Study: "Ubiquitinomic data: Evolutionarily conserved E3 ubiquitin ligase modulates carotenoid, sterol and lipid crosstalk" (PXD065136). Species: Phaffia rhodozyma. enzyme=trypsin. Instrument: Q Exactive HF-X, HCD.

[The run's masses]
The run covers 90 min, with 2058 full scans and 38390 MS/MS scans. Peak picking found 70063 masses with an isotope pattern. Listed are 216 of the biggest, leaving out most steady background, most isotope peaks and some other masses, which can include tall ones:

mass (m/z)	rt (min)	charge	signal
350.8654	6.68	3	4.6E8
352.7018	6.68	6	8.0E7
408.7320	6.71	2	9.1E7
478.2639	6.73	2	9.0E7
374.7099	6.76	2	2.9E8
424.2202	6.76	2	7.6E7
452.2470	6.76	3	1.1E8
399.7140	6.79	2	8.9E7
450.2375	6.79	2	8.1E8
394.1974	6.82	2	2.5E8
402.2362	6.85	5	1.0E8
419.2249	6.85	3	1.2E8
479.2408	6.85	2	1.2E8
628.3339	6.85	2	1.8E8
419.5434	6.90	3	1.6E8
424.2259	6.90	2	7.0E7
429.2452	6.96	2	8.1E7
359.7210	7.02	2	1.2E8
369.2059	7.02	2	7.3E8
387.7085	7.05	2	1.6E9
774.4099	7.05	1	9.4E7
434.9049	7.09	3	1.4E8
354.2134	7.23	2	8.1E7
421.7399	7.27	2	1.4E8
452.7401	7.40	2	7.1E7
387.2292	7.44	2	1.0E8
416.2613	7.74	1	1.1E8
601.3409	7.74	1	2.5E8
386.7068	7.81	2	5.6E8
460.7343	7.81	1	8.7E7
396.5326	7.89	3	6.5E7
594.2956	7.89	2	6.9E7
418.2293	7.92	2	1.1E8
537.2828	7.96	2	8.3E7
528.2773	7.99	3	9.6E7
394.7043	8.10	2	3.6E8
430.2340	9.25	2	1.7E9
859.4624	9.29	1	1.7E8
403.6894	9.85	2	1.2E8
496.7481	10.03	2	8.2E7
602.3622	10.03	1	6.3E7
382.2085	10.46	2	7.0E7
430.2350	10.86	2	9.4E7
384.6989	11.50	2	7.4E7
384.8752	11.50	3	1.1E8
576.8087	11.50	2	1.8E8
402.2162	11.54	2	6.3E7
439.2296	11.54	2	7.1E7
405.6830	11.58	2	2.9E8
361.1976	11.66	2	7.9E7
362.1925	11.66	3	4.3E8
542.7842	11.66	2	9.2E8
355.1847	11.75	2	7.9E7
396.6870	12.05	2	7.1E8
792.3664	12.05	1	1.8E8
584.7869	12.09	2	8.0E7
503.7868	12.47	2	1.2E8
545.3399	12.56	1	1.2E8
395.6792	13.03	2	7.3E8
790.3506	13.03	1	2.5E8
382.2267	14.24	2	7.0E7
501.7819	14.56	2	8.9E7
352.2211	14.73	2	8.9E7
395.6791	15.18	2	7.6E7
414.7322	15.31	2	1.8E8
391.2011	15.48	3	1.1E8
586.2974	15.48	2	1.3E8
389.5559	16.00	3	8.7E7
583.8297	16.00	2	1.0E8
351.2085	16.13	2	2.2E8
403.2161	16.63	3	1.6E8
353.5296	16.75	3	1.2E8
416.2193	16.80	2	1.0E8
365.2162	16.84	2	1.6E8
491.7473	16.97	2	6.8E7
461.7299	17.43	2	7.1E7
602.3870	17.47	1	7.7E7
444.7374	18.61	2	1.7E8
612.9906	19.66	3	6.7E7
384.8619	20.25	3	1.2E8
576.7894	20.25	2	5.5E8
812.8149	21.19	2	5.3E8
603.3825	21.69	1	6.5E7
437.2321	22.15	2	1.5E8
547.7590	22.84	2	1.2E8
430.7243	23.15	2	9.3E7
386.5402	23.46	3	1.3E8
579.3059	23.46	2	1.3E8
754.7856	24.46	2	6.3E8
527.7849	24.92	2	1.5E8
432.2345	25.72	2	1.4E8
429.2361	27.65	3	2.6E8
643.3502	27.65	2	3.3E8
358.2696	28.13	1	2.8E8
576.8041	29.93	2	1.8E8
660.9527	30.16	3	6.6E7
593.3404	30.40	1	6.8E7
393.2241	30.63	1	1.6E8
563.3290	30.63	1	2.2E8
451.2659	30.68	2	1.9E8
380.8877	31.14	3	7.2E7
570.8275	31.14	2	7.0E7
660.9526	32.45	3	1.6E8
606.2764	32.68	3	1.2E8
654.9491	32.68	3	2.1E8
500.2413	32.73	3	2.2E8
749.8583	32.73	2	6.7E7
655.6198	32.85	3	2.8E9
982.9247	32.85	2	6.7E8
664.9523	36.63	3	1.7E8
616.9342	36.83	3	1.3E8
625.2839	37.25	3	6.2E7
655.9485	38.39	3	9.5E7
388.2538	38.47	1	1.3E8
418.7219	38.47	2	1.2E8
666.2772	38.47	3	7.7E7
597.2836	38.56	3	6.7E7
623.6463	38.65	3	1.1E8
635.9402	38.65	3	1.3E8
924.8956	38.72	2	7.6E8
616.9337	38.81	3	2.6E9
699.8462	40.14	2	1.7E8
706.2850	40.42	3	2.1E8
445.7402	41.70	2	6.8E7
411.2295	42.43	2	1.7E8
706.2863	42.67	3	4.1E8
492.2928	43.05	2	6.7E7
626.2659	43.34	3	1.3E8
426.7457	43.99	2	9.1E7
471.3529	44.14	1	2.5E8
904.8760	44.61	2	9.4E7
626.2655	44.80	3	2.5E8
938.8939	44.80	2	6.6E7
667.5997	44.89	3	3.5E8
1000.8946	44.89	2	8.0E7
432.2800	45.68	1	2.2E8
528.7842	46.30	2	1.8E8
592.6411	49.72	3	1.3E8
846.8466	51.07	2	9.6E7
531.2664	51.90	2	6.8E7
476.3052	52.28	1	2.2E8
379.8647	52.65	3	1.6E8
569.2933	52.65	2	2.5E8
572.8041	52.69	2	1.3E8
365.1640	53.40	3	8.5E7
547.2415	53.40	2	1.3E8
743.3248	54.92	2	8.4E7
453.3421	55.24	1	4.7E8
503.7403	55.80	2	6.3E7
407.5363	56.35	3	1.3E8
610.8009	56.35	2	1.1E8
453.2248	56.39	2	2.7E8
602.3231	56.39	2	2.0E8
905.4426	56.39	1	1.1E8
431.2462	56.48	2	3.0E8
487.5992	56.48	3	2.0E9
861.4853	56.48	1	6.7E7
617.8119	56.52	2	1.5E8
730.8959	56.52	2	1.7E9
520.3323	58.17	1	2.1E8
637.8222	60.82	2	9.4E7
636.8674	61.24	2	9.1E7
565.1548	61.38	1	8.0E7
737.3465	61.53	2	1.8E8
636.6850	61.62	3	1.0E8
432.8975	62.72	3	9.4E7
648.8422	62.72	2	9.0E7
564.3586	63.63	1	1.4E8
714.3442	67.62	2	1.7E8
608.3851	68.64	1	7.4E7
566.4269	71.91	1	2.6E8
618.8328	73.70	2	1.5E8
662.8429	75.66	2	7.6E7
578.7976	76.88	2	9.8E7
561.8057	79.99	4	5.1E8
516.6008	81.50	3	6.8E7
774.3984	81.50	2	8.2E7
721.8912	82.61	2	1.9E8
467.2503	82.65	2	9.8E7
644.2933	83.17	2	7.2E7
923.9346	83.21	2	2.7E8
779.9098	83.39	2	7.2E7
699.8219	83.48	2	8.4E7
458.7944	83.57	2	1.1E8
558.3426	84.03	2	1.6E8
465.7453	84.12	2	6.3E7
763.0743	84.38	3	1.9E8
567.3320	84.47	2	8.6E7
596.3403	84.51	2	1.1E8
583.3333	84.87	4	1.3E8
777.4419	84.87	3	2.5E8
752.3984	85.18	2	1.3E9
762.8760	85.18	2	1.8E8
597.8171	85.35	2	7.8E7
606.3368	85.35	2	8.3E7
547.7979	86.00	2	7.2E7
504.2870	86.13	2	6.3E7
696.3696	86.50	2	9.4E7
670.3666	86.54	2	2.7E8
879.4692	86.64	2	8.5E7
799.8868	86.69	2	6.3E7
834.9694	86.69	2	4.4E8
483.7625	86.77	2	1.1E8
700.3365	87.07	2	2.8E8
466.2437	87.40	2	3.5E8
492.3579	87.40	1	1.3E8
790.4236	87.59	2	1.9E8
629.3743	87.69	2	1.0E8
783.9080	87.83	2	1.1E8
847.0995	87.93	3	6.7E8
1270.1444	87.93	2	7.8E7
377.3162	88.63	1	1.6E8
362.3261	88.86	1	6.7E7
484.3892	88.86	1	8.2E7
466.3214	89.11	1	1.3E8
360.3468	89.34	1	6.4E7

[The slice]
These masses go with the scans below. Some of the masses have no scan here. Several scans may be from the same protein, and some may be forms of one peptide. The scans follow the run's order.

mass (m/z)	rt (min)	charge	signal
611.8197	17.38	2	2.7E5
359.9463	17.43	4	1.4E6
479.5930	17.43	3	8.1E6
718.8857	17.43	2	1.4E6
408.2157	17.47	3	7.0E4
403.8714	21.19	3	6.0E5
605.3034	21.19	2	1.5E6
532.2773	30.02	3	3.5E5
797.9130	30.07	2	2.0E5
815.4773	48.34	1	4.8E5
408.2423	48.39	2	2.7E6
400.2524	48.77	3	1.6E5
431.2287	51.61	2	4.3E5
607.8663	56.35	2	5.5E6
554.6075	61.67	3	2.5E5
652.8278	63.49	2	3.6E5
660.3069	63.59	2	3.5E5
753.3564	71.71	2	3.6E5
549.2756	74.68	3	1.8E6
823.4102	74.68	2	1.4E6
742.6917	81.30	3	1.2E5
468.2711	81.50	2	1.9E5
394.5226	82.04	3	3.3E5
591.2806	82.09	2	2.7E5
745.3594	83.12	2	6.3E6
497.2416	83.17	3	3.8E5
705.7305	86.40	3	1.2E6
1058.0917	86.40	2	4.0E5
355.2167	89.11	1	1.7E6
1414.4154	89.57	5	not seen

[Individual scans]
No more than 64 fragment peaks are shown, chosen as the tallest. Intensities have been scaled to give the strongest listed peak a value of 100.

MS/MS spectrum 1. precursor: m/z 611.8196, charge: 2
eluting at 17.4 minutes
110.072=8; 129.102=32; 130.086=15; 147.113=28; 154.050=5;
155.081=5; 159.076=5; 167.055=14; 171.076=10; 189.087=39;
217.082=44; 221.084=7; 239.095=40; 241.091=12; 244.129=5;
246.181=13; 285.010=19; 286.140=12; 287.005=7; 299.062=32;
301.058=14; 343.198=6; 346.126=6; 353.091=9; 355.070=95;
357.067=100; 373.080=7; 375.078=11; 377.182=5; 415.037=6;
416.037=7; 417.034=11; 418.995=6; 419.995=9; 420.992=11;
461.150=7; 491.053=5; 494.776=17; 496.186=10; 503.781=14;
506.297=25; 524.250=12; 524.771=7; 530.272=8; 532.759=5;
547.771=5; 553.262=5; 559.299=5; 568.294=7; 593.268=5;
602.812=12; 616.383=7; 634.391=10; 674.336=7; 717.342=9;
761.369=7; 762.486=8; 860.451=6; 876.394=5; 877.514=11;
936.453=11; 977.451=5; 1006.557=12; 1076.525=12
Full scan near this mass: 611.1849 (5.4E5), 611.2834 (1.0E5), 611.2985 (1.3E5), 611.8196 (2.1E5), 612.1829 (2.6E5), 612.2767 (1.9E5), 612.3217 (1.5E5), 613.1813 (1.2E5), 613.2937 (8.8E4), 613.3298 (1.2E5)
Assignment: SEEDKKPYVK [99%]
Labelled peaks: 217.082 -> b2 | 189.087 -> a2 | 129.102 -> y1-H2O | 147.113 -> y1 | 506.297 -> y4 | 494.776 -> y8-H2O++ | 130.086 -> y1-NH3 | 503.781 -> y8++ | 246.181 -> y2 | 1006.557 -> y8 | 602.812 -> precursor-H2O++ | 1076.525 -> b9 | 877.514 -> y7 | 634.391 -> y5 | 717.342 -> b6 | 762.486 -> y6 | 461.150 -> b4 | 346.126 -> b3 | 559.299 -> y9-H2O++ | 977.451 -> b8

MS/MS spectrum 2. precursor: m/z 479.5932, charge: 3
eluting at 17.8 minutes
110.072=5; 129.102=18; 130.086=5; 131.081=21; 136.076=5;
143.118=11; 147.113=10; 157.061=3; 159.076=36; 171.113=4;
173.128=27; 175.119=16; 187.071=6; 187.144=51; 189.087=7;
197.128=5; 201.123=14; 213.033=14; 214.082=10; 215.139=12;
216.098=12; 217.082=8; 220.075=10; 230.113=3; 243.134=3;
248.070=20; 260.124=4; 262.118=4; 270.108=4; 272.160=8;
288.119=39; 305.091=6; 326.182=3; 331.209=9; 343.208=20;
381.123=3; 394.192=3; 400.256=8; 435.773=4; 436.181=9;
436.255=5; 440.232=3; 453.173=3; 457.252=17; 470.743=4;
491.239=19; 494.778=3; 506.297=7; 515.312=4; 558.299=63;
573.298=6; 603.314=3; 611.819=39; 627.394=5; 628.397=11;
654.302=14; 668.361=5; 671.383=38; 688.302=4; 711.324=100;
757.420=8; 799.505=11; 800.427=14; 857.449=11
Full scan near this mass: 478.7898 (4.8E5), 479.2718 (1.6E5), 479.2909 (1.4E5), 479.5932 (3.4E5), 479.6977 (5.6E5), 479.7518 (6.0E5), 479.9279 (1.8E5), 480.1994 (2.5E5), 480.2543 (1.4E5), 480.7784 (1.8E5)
Assignment: TLSEEDKKPYVK [90%]
Labelled peaks: 187.144 -> a2 | 611.819 -> y10++ | 129.102 -> y1-H2O | 215.139 -> b2 | 147.113 -> y1 | 506.297 -> y4 | 130.086 -> y1-NH3 | 668.361 -> y11++ | 136.076 -> imm. Y | 197.128 -> b2-H2O | 494.778 -> y8-H2O++
Likely co-fragmented peptide: TGEITNPAR (2+, m/z 479.75): 159.076 -> b2 | 175.119 -> y1 | 288.119 -> b3 | 343.208 -> y3 | 457.252 -> y4 | 558.299 -> y5 | 671.383 -> y6 | 800.427 -> y7 | 857.449 -> y8

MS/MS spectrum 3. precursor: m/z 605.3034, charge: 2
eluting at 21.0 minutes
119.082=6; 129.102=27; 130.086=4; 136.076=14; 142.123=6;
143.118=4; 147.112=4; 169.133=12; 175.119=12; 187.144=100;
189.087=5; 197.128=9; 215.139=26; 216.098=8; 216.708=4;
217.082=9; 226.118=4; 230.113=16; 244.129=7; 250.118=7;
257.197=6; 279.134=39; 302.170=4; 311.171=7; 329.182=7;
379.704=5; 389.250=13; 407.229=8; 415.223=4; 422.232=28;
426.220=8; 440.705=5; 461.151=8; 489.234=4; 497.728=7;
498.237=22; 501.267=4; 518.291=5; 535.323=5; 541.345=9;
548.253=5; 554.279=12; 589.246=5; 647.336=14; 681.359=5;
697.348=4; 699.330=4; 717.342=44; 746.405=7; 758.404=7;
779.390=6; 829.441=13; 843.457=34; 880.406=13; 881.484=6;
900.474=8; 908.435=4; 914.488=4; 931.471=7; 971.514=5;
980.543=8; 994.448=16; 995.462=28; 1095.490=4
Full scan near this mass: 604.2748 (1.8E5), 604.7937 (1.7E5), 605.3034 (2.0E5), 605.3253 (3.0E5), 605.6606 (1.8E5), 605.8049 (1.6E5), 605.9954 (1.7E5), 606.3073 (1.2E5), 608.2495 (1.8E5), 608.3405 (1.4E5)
Compared with scan 2, the neutral mass is about 227.17 Da lighter. Recurring here: scan 2's b2. Moved by the same mass, divided by the ion's charge: that scan's y4 to 279.134 (y2 here), y10++ to 498.237 (y8++ here).
Assignment: TLSEEDKKPY [99%]
Labelled peaks: 187.144 -> a2 | 279.134 -> y2 | 995.462 -> y8 | 215.139 -> b2 | 498.237 -> y8++ | 136.076 -> imm. Y | 197.128 -> b2-H2O | 407.229 -> y3 | 461.151 -> int(SEED) | 931.471 -> b8 | 779.390 -> y6 | 518.291 -> y4-NH3 | 535.323 -> y4 | 302.170 -> b3 | 501.267 -> int(EDKK) | 908.435 -> y7 | 489.234 -> y8-H2O++

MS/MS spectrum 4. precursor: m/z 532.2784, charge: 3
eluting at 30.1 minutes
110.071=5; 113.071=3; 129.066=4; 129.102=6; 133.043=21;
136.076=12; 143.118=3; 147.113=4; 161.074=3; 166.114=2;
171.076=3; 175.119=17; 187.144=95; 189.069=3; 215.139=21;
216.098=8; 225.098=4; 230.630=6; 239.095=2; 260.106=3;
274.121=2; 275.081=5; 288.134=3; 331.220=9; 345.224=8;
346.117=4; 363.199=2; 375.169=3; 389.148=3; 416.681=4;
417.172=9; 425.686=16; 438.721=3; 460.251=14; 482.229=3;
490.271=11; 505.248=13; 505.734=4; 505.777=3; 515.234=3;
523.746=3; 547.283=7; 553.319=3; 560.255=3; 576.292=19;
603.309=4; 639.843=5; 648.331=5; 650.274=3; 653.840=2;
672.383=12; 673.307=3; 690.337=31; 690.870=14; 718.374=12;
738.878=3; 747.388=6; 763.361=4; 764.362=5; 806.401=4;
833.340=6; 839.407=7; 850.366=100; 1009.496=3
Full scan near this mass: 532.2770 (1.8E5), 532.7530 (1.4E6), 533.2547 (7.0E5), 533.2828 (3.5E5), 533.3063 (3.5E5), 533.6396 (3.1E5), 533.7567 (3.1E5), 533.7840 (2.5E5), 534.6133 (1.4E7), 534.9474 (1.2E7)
Assignment: TNTLRPTYTSPSTR [99%]
Labelled peaks: 175.119 -> y1 | 460.251 -> y4 | 505.248 -> y9++ | 136.076 -> imm. Y | 216.098 -> b2 | 547.283 -> y5 | 230.630 -> y4++ | 747.388 -> y13++ | 648.331 -> y6 | 639.843 -> y11++ | 738.878 -> y13-NH3++ | 1009.496 -> y9 | 363.199 -> y3
Likely co-fragmented peptide: TLC[Carbamidomethyl]NAC[Carbamidomethyl]GLR (2+, m/z 532.75): 215.139 -> b2 | 345.224 -> y3 | 375.169 -> b3 | 576.292 -> y5 | 690.337 -> y6 | 850.366 -> y7

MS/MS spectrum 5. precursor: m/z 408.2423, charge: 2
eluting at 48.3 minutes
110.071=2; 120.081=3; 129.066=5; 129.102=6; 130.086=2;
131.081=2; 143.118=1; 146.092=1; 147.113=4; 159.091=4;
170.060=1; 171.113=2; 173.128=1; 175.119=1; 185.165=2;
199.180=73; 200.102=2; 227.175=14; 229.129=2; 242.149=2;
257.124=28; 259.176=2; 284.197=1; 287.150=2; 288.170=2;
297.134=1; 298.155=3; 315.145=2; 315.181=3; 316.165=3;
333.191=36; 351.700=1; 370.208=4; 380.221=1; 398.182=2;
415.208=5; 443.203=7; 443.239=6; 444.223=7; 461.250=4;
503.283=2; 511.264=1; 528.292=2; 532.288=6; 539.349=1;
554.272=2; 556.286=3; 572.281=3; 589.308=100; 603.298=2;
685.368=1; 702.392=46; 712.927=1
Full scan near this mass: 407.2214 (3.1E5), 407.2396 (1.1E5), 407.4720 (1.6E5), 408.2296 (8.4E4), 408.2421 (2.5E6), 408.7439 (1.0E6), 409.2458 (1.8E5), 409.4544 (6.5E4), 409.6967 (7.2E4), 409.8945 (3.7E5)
Assignment: ILGAQWK [99%]
Labelled peaks: 589.308 -> y5 | 199.180 -> a2 | 702.392 -> y6 | 333.191 -> y2 | 257.124 -> int(GAQ) | 227.175 -> b2 | 444.223 -> y3-NH3 | 443.203 -> int(GAQW) | 443.239 -> y3-H2O | 129.102 -> y1-H2O | 532.288 -> y4 | 129.066 -> int(GA) | 370.208 -> int(LGAQ) | 159.091 -> imm. W | 147.113 -> y1 | 461.250 -> y3 | 316.165 -> y2-NH3 | 315.181 -> y2-H2O | 572.281 -> y5-NH3 | 315.145 -> int(QW) | 171.113 -> int(LG) | 130.086 -> y1-NH3 | 287.150 -> int(QW-CO) | 242.149 -> int(LGA) | 200.102 -> int(AQ) | 284.197 -> b3 | 351.700 -> y6++ | 143.118 -> int(LG-CO) | 685.368 -> y6-NH3

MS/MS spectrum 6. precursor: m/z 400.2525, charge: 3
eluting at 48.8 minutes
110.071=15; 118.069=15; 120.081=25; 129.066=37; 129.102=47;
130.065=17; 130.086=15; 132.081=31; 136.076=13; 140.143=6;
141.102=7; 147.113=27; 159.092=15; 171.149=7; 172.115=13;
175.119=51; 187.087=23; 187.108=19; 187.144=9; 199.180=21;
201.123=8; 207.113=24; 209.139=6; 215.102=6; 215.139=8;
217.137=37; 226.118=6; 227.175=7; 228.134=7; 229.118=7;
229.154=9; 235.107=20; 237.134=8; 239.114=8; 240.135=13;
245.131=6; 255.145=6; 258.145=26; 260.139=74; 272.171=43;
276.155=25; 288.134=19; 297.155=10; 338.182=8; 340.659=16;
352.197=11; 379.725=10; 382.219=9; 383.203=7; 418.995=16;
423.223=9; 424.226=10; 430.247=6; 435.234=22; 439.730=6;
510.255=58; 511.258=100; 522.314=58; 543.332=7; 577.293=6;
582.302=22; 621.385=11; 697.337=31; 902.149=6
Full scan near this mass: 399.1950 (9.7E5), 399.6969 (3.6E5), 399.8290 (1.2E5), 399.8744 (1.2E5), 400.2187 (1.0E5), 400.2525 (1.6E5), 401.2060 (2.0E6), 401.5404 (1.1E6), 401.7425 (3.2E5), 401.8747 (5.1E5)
Assignment: ILLTHVPLHR [99%]
Labelled peaks: 522.314 -> y4 | 175.119 -> y1 | 199.180 -> a2 | 110.071 -> imm. H | 621.385 -> y5 | 379.725 -> y6++ | 227.175 -> b2 | 543.332 -> y9++ | 430.247 -> y7++

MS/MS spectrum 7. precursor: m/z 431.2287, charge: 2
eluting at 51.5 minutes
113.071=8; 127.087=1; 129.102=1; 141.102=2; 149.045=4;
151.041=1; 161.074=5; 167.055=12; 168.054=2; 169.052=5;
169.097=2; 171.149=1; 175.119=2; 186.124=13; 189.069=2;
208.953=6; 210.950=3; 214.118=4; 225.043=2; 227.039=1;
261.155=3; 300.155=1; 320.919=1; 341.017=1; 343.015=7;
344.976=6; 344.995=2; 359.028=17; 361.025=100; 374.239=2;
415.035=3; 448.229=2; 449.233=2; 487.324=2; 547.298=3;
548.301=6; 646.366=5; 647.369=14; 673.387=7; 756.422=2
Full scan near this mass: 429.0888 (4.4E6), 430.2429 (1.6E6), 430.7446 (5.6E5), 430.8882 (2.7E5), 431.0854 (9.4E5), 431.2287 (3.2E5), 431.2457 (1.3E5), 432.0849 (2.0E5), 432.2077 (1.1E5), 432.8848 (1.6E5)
Assignment: GMGELLGGK [90%]
Labelled peaks: 186.124 -> y2-H2O | 673.387 -> y7 | 161.074 -> a2 | 261.155 -> y3 | 374.239 -> y4 | 189.069 -> b2 | 487.324 -> y5 | 129.102 -> y1-H2O

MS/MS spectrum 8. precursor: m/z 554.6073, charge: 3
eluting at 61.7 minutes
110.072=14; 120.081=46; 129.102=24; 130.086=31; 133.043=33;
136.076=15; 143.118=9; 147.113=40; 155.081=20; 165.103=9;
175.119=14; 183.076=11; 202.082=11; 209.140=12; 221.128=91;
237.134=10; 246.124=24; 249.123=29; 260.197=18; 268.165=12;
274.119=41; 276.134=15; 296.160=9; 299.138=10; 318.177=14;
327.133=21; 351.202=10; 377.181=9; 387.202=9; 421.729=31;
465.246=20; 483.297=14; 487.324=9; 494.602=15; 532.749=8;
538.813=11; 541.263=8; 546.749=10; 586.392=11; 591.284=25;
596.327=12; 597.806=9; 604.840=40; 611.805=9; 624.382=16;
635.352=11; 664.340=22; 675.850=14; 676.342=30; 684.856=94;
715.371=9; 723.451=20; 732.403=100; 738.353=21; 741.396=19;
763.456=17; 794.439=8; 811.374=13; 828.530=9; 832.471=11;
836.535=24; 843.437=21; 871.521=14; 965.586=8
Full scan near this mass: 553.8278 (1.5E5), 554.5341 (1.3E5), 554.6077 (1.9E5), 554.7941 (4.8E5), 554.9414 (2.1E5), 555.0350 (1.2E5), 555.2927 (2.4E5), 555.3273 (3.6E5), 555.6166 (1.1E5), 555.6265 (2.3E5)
Assignment: RGLSSYM[Oxidation]IFSQSNR [90%]
Labelled peaks: 120.081 -> imm. F | 591.284 -> y5 | 664.340 -> b6 | 738.353 -> y6 | 136.076 -> imm. Y | 175.119 -> y1 | 811.374 -> b7
Likely co-fragmented peptide: SWLVAHGVIK (2+, m/z 555.33): 147.113 -> y1 | 260.197 -> y2 | 274.119 -> b2 | 387.202 -> b3 | 624.382 -> y6 | 723.451 -> y7 | 836.535 -> y8

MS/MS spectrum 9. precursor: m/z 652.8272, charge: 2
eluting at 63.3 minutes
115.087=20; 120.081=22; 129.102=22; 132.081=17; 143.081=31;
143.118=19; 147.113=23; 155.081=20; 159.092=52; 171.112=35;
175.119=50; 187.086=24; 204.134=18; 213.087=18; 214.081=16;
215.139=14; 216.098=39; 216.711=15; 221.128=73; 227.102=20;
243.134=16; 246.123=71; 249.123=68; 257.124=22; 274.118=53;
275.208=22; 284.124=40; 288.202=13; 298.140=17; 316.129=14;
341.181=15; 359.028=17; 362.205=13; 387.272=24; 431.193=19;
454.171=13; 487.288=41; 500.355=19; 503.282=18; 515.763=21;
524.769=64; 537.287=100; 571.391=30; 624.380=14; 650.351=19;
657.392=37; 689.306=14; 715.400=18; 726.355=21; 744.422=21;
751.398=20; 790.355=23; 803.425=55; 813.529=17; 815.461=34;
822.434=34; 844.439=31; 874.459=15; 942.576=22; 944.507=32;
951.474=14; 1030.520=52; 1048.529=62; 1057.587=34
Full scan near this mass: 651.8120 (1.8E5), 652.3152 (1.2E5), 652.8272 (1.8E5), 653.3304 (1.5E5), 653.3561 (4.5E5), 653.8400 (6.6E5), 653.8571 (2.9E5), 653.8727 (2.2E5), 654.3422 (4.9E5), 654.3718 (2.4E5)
Assignment: AANPEATFGELGK [99%]
Labelled peaks: 524.769 -> y10++ | 1048.529 -> y10 | 1030.520 -> y10-H2O | 822.434 -> y8 | 143.081 -> b2 | 147.113 -> y1 | 257.124 -> b3 | 120.081 -> imm. F | 129.102 -> y1-H2O | 515.763 -> y10-H2O++ | 115.087 -> a2 | 751.398 -> y7 | 650.351 -> y6 | 204.134 -> y2 | 503.282 -> y5 | 298.140 -> int(PEA) | 951.474 -> y9
Likely co-fragmented peptide: TFLEASPALQTK (2+, m/z 653.36): 249.123 -> b2 | 362.205 -> b3 | 657.392 -> y6 | 744.422 -> y7 | 815.461 -> y8 | 944.507 -> y9 | 1057.587 -> y10

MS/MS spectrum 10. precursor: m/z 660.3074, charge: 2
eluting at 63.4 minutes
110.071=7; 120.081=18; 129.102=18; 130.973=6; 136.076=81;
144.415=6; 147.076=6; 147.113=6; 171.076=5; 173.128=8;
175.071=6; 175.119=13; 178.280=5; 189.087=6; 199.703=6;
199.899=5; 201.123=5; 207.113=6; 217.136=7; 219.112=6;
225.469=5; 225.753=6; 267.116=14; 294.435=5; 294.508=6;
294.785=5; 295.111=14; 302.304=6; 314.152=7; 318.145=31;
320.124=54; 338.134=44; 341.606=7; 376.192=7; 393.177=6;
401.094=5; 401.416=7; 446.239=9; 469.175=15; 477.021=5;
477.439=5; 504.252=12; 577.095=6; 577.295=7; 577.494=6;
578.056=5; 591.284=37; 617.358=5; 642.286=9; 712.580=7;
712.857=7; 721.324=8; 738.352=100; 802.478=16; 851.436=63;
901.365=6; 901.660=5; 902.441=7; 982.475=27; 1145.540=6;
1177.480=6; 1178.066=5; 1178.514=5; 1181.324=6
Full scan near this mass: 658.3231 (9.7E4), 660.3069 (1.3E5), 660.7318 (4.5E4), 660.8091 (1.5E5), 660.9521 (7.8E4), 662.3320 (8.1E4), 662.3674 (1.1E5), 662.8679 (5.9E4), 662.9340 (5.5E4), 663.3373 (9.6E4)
Compared with scan 8, the neutral mass is about 342.20 Da lighter. Recurring here: that scan's y1, y5 and y6. Moved by the same mass: that scan's b7 to 469.175 (b4 here).
Assignment: SSYMIFSQSNR [99%]
Labelled peaks: 738.352 -> y6 | 136.076 -> imm. Y | 851.436 -> y7 | 320.124 -> b3-H2O | 338.134 -> b3 | 591.284 -> y5 | 982.475 -> y8 | 120.081 -> imm. F | 469.175 -> b4 | 267.116 -> int(YM-CO) | 295.111 -> int(YM) | 175.119 -> y1 | 504.252 -> y4 | 721.324 -> y6-NH3 | 376.192 -> y3 | 175.071 -> b2 | 147.076 -> a2 | 1145.540 -> y9

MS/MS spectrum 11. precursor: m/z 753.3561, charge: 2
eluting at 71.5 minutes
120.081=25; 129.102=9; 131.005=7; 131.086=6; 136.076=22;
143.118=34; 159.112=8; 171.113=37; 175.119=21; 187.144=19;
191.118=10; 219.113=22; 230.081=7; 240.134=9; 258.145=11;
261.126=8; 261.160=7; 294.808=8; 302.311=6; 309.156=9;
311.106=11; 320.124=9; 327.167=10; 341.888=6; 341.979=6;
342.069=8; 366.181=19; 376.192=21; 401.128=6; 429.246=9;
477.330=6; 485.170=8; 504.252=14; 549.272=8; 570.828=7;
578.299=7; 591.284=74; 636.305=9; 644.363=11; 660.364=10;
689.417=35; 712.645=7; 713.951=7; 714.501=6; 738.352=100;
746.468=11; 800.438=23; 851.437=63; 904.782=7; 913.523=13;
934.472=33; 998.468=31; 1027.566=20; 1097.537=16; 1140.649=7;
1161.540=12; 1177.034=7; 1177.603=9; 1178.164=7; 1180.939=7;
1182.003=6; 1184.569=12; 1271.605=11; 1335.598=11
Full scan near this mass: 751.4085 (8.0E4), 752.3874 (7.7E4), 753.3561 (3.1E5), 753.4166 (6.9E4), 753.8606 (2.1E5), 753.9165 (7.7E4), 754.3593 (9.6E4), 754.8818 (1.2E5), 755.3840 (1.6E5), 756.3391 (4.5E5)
Relative to scan 8, the neutral mass is about 156.10 Da lighter. Shared peaks include that scan's y1, y5 and y6.
Assignment: GLSSYM[Oxidation]IFSQSNR [99%]
Labelled peaks: 738.352 -> y6 | 591.284 -> y5 | 851.437 -> y7 | 171.113 -> b2 | 143.118 -> a2 | 934.472 -> y8-CH4SO | 998.468 -> y8 | 120.081 -> imm. F | 136.076 -> imm. Y | 376.192 -> y3 | 175.119 -> y1 | 1097.537 -> y9-CH4SO | 504.252 -> y4 | 1161.540 -> y9 | 1184.569 -> y10-CH4SO | 1271.605 -> y11-CH4SO | 311.106 -> int(YM[Oxidation]) | 1335.598 -> y11 | 258.145 -> b3 | 327.167 -> b4-H2O | 240.134 -> b3-H2O | 485.170 -> int(SSYM[Oxidation]) | 261.126 -> int(M[Oxidation]I) | 261.160 -> int(IF)

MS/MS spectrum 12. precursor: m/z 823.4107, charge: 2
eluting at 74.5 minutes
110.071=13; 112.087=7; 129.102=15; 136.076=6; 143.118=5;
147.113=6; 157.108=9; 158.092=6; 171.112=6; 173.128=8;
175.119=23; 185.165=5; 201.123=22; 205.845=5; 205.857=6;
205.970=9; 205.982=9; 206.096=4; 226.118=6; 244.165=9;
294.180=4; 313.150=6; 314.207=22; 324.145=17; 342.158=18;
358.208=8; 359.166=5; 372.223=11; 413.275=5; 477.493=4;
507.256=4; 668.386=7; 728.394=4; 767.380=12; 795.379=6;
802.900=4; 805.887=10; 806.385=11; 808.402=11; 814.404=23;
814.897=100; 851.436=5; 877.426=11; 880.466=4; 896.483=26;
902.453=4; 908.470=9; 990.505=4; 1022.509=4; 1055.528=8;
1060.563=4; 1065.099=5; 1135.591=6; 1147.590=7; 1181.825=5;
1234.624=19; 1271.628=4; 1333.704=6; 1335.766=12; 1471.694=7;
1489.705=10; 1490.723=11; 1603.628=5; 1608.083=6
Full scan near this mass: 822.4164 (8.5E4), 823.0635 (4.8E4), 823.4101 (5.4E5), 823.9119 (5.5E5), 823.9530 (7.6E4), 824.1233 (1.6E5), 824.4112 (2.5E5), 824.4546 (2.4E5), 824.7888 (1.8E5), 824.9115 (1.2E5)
Compared with scan 10, this peptide measures about 326.21 Da heavier. Recurring here: that scan's y1 and y7. Moved by the same mass: scan 10's b4 to 795.379 (b7 here).
Assignment: RGLSSYMIFSQSNR [90%]
Labelled peaks: 814.897 -> precursor-NH3++ | 814.404 -> precursor-H2O++ | 175.119 -> y1 | 1489.705 -> y13 | 157.108 -> y1-H2O | 908.470 -> b8 | 1055.528 -> b9 | 1471.694 -> b13 | 112.087 -> imm. R-NH3 | 158.092 -> y1-NH3 | 136.076 -> imm. Y | 795.379 -> b7 | 851.436 -> y7 | 359.166 -> y3-NH3 | 880.466 -> a8
Likely co-fragmented peptide: GFHPTNLPASLPTLKPAGPTTPQK (3+, m/z 824.12): 147.113 -> y1 | 372.223 -> y3 | 728.394 -> y7 | 767.380 -> b7 | 896.483 -> y9 | 1135.591 -> b11 | 1335.766 -> y13

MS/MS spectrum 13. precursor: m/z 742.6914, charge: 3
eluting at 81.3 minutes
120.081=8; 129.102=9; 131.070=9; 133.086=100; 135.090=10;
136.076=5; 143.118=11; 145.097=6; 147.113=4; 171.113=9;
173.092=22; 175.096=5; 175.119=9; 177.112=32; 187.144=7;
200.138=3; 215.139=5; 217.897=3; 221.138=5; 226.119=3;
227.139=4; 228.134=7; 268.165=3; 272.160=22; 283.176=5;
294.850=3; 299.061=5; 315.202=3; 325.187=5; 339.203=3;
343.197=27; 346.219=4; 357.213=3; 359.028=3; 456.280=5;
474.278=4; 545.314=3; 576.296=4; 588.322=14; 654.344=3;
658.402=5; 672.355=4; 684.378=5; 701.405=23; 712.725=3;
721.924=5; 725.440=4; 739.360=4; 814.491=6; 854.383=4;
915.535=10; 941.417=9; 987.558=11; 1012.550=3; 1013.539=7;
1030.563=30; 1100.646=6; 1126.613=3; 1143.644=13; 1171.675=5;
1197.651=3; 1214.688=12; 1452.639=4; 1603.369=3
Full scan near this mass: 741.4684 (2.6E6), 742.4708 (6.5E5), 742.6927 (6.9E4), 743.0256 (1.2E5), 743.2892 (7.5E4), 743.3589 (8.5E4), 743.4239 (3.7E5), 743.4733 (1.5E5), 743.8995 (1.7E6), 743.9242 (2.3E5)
Assignment: GLGMSSLKPEDAVSDYSGLGDK [90%]
Labelled peaks: 143.118 -> a2 | 129.102 -> y1-H2O | 171.113 -> b2 | 941.417 -> y9 | 228.134 -> b3 | 136.076 -> imm. Y | 1452.639 -> y14 | 147.113 -> y1 | 576.296 -> y6 | 739.360 -> y7 | 854.383 -> y8 | 200.138 -> a3

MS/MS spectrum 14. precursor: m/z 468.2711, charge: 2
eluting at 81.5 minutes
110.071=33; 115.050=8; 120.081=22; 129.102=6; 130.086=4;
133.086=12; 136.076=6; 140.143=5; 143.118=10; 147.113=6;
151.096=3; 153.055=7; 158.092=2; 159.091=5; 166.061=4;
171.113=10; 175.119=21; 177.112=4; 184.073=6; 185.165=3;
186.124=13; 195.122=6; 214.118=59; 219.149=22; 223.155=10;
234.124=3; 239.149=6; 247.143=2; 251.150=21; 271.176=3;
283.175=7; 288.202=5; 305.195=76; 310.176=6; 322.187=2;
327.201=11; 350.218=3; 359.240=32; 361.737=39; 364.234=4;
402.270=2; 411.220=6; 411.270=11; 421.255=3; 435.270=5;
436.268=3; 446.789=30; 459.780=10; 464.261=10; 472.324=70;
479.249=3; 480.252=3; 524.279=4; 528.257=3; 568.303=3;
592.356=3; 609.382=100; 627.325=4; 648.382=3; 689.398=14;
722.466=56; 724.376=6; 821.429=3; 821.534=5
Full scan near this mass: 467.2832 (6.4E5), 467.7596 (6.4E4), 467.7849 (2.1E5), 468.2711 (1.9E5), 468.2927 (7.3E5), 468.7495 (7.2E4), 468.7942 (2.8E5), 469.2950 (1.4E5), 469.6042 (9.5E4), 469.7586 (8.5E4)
Assignment: FVWTALAK [90%]
Labelled peaks: 120.081 -> imm. F | 219.149 -> a2 | 689.398 -> y6 | 147.113 -> y1 | 129.102 -> y1-H2O | 159.091 -> imm. W | 130.086 -> y1-NH3 | 402.270 -> y4 | 247.143 -> b2

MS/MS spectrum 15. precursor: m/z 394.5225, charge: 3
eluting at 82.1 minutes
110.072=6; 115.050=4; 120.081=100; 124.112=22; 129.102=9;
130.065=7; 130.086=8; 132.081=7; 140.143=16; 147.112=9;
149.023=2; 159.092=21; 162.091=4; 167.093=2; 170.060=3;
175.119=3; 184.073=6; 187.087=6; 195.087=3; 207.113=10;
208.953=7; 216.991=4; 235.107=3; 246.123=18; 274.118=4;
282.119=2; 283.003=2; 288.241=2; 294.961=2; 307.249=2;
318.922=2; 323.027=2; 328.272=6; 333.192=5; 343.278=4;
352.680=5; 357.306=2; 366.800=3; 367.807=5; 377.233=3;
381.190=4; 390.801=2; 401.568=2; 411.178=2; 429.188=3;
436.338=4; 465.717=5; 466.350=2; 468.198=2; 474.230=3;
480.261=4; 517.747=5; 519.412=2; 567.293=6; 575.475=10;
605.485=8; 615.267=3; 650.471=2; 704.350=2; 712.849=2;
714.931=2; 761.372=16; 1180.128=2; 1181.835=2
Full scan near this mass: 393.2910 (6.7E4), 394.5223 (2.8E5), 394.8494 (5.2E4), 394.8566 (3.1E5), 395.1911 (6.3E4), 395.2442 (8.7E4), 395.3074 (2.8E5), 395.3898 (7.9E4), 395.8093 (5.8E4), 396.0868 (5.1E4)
Assignment: FSWGHSFWK [99%]
Labelled peaks: 120.081 -> imm. F | 159.092 -> imm. W | 246.123 -> int(SW-CO) | 761.372 -> y6 | 207.113 -> a2 | 129.102 -> y1-H2O | 147.112 -> y1 | 130.086 -> y1-NH3 | 567.293 -> y4 | 110.072 -> imm. H | 517.747 -> y8++ | 333.192 -> y2 | 465.717 -> y7-NH3++ | 352.680 -> y5++ | 381.190 -> y6++ | 480.261 -> y3 | 274.118 -> int(SW) | 195.087 -> int(GH) | 474.230 -> y7++ | 235.107 -> b2 | 615.267 -> b5 | 429.188 -> int(GHSF) | 167.093 -> int(GH-CO) | 282.119 -> int(GHS) | 704.350 -> y5 | 468.198 -> int(SWGH)

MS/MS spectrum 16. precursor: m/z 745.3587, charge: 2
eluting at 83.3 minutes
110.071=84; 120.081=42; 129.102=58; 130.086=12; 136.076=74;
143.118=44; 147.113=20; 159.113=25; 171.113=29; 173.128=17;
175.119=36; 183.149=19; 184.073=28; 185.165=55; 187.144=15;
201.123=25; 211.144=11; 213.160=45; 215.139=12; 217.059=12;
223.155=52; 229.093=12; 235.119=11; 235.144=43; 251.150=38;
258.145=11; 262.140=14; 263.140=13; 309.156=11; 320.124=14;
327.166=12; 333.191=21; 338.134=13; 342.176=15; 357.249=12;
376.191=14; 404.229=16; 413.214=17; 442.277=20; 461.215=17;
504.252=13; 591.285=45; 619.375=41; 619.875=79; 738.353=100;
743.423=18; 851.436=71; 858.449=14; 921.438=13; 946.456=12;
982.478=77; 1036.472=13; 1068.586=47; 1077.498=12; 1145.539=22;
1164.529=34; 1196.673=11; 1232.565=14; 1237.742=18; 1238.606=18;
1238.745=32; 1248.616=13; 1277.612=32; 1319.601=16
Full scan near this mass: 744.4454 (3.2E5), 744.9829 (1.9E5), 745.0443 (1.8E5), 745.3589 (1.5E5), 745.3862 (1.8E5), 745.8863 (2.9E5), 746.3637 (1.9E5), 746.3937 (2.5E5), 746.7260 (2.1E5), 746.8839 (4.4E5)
Relative to scan 11, the neutral mass is about 15.99 Da lighter. Shared peaks include that scan's b2, b3, y1, y3, y4, y5, y6 and y7. Shifted by that mass: scan 11's y8 to 982.478, y9 to 1145.539, y11 to 1319.601.
Assignment: GLSSYMIFSQSNR [99%]
Labelled peaks: 738.353 -> y6 | 982.478 -> y8 | 136.076 -> imm. Y | 851.436 -> y7 | 591.285 -> y5 | 143.118 -> a2 | 120.081 -> imm. F | 175.119 -> y1 | 171.113 -> b2 | 1145.539 -> y9 | 1319.601 -> y11 | 320.124 -> int(SSY-H2O) | 376.191 -> y3 | 1232.565 -> y10 | 504.252 -> y4 | 338.134 -> int(SSY) | 327.166 -> b4-H2O | 258.145 -> b3

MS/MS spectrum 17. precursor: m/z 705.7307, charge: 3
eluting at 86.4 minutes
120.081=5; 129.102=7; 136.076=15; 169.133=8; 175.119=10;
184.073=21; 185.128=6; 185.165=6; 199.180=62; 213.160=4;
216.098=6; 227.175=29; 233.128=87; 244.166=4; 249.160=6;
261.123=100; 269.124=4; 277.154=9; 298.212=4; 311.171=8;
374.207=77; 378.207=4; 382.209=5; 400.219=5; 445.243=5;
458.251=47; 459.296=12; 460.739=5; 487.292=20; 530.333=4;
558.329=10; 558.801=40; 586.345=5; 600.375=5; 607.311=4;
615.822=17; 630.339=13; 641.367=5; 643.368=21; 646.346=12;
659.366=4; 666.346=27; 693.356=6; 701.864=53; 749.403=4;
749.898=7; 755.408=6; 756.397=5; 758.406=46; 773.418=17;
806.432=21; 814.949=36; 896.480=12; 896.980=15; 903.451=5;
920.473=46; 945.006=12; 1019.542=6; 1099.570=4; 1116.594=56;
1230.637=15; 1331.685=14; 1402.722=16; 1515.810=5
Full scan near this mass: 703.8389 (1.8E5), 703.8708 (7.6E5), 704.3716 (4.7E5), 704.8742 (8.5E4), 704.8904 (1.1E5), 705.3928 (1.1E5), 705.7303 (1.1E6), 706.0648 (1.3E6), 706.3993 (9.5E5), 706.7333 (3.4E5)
Assignment: LLPYLIATNPVNYGKPWR [99%]
Labelled peaks: 261.123 -> int(PY) | 233.128 -> int(PY-CO) | 374.207 -> int(LPY) | 199.180 -> a2 | 1116.594 -> y9 | 701.864 -> y12++ | 458.251 -> y3 | 758.406 -> y13++ | 920.473 -> y7 | 558.801 -> y9++ | 814.949 -> y14++ | 227.175 -> b2 | 666.346 -> y11++ | 643.368 -> y5 | 806.432 -> y6 | 487.292 -> b4 | 615.822 -> y10++ | 1402.722 -> y12 | 896.980 -> y15++ 13C | 136.076 -> imm. Y | 1230.637 -> y10 | 1331.685 -> y11 | 630.339 -> y16+++ | 459.296 -> a4 | 896.480 -> y15++ | 945.006 -> y16++ | 558.329 -> int(PYLIA) | 175.119 -> y1 | 277.154 -> int(YL) | 311.171 -> int(NPV) | 749.898 -> y13-NH3++ | 216.098 -> int(TN) | 1019.542 -> y8 | 185.128 -> int(IA) | 693.356 -> y12-NH3++ | 249.160 -> int(YL-CO) | 586.345 -> y4 | 903.451 -> y7-NH3 | 460.739 -> y7++ | 1515.810 -> y13 | 400.219 -> int(IATN) | 600.375 -> b5 | 749.403 -> y13-H2O++ | 1099.570 -> y9-NH3 | 298.212 -> int(LIA) | 607.311 -> y10-NH3++

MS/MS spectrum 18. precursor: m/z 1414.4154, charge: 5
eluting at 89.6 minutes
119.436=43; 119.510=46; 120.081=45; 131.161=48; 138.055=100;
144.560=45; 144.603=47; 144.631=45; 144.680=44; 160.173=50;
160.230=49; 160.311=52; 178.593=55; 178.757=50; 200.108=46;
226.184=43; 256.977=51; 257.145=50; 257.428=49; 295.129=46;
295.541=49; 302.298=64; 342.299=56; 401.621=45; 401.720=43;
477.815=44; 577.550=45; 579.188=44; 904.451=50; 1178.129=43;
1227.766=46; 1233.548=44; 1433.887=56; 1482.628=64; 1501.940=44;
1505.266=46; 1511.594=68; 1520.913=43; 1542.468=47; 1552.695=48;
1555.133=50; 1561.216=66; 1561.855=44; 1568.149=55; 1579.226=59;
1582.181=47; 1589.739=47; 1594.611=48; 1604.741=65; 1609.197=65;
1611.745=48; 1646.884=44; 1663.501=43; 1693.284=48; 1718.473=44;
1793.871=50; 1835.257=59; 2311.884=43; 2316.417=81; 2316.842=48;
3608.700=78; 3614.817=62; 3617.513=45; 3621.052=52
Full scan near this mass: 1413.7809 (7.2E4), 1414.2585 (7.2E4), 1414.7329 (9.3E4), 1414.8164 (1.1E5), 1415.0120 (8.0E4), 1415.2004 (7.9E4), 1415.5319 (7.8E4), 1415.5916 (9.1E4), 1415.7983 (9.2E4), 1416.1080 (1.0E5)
Assignment: unidentified

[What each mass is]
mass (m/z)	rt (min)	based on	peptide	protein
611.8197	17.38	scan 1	SEEDKKPYVK	HMG box-containing protein (A0A0F7SYF4)
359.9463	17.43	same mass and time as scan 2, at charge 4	TLSEEDKKPYVK	HMG box-containing protein (A0A0F7SYF4)
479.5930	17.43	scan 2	TLSEEDKKPYVK	HMG box-containing protein (A0A0F7SYF4)
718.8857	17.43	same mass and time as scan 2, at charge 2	TLSEEDKKPYVK	HMG box-containing protein (A0A0F7SYF4)
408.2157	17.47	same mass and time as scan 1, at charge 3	SEEDKKPYVK	HMG box-containing protein (A0A0F7SYF4)
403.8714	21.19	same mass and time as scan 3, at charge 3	TLSEEDKKPY	HMG box-containing protein (A0A0F7SYF4)
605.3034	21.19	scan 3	TLSEEDKKPY	HMG box-containing protein (A0A0F7SYF4)
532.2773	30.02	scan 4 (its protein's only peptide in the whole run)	TNTLRPTYTSPSTR	Reduced growth phenotype protein 1 (A0A0F7STW6) (rests on one peptide)
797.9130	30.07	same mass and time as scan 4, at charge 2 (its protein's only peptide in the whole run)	TNTLRPTYTSPSTR	Reduced growth phenotype protein 1 (A0A0F7STW6) (rests on one peptide)
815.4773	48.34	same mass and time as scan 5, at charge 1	ILGAQWK	HMG box-containing protein (A0A0F7SYF4)
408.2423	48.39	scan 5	ILGAQWK	HMG box-containing protein (A0A0F7SYF4)
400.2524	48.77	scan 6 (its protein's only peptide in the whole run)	ILLTHVPLHR	Cell division control protein/predicted DNA repair exonuclease (A0A0F7SSX1) (rests on one peptide)
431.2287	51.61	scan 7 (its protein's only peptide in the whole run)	GMGELLGGK	Zn(2)-C6 fungal-type DNA-binding domain (A0A0F7SWH6) (rests on one peptide)
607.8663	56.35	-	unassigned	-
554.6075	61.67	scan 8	RGLSSYM[Oxidation]IFSQSNR	HMG box-containing protein (A0A0F7SYF4)
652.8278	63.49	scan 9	AANPEATFGELGK	HMG box-containing protein (A0A0F7SYF4)
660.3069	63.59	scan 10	SSYMIFSQSNR	HMG box-containing protein (A0A0F7SYF4)
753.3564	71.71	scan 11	GLSSYM[Oxidation]IFSQSNR	HMG box-containing protein (A0A0F7SYF4)
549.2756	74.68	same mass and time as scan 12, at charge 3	RGLSSYMIFSQSNR	HMG box-containing protein (A0A0F7SYF4)
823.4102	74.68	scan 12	RGLSSYMIFSQSNR	HMG box-containing protein (A0A0F7SYF4)
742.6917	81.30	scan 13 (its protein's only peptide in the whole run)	GLGMSSLKPEDAVSDYSGLGDK	Cytochrome b5 (A0A0F7SGQ0) (rests on one peptide)
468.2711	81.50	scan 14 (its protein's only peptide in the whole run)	FVWTALAK	Nitroreductase-like (A0A0F7STM9) (rests on one peptide)
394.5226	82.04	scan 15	FSWGHSFWK	TSR3
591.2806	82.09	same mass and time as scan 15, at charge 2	FSWGHSFWK	TSR3
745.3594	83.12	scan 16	GLSSYMIFSQSNR	HMG box-containing protein (A0A0F7SYF4)
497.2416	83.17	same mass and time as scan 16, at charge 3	GLSSYMIFSQSNR	HMG box-containing protein (A0A0F7SYF4)
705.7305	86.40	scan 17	LLPYLIATNPVNYGKPWR	TSR3
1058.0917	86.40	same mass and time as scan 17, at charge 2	LLPYLIATNPVNYGKPWR	TSR3
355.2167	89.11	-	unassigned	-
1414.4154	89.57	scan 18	unassigned	-

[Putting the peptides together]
- Scans 1, 2, 3, 5, 8, 9, 10, 11, 12 and 16: 8 peptides of HMG box-containing protein (A0A0F7SYF4, Phaffia rhodozyma). These scans cover residues 40-53 and 58-89 of its 156 residues.
- Scans 15 and 17: 2 peptides of 18S rRNA aminocarboxypropyltransferase (TSR3, A0A0F7SPN3, Phaffia rhodozyma). These scans cover residues 189-206 and 233-241 of its 244 residues.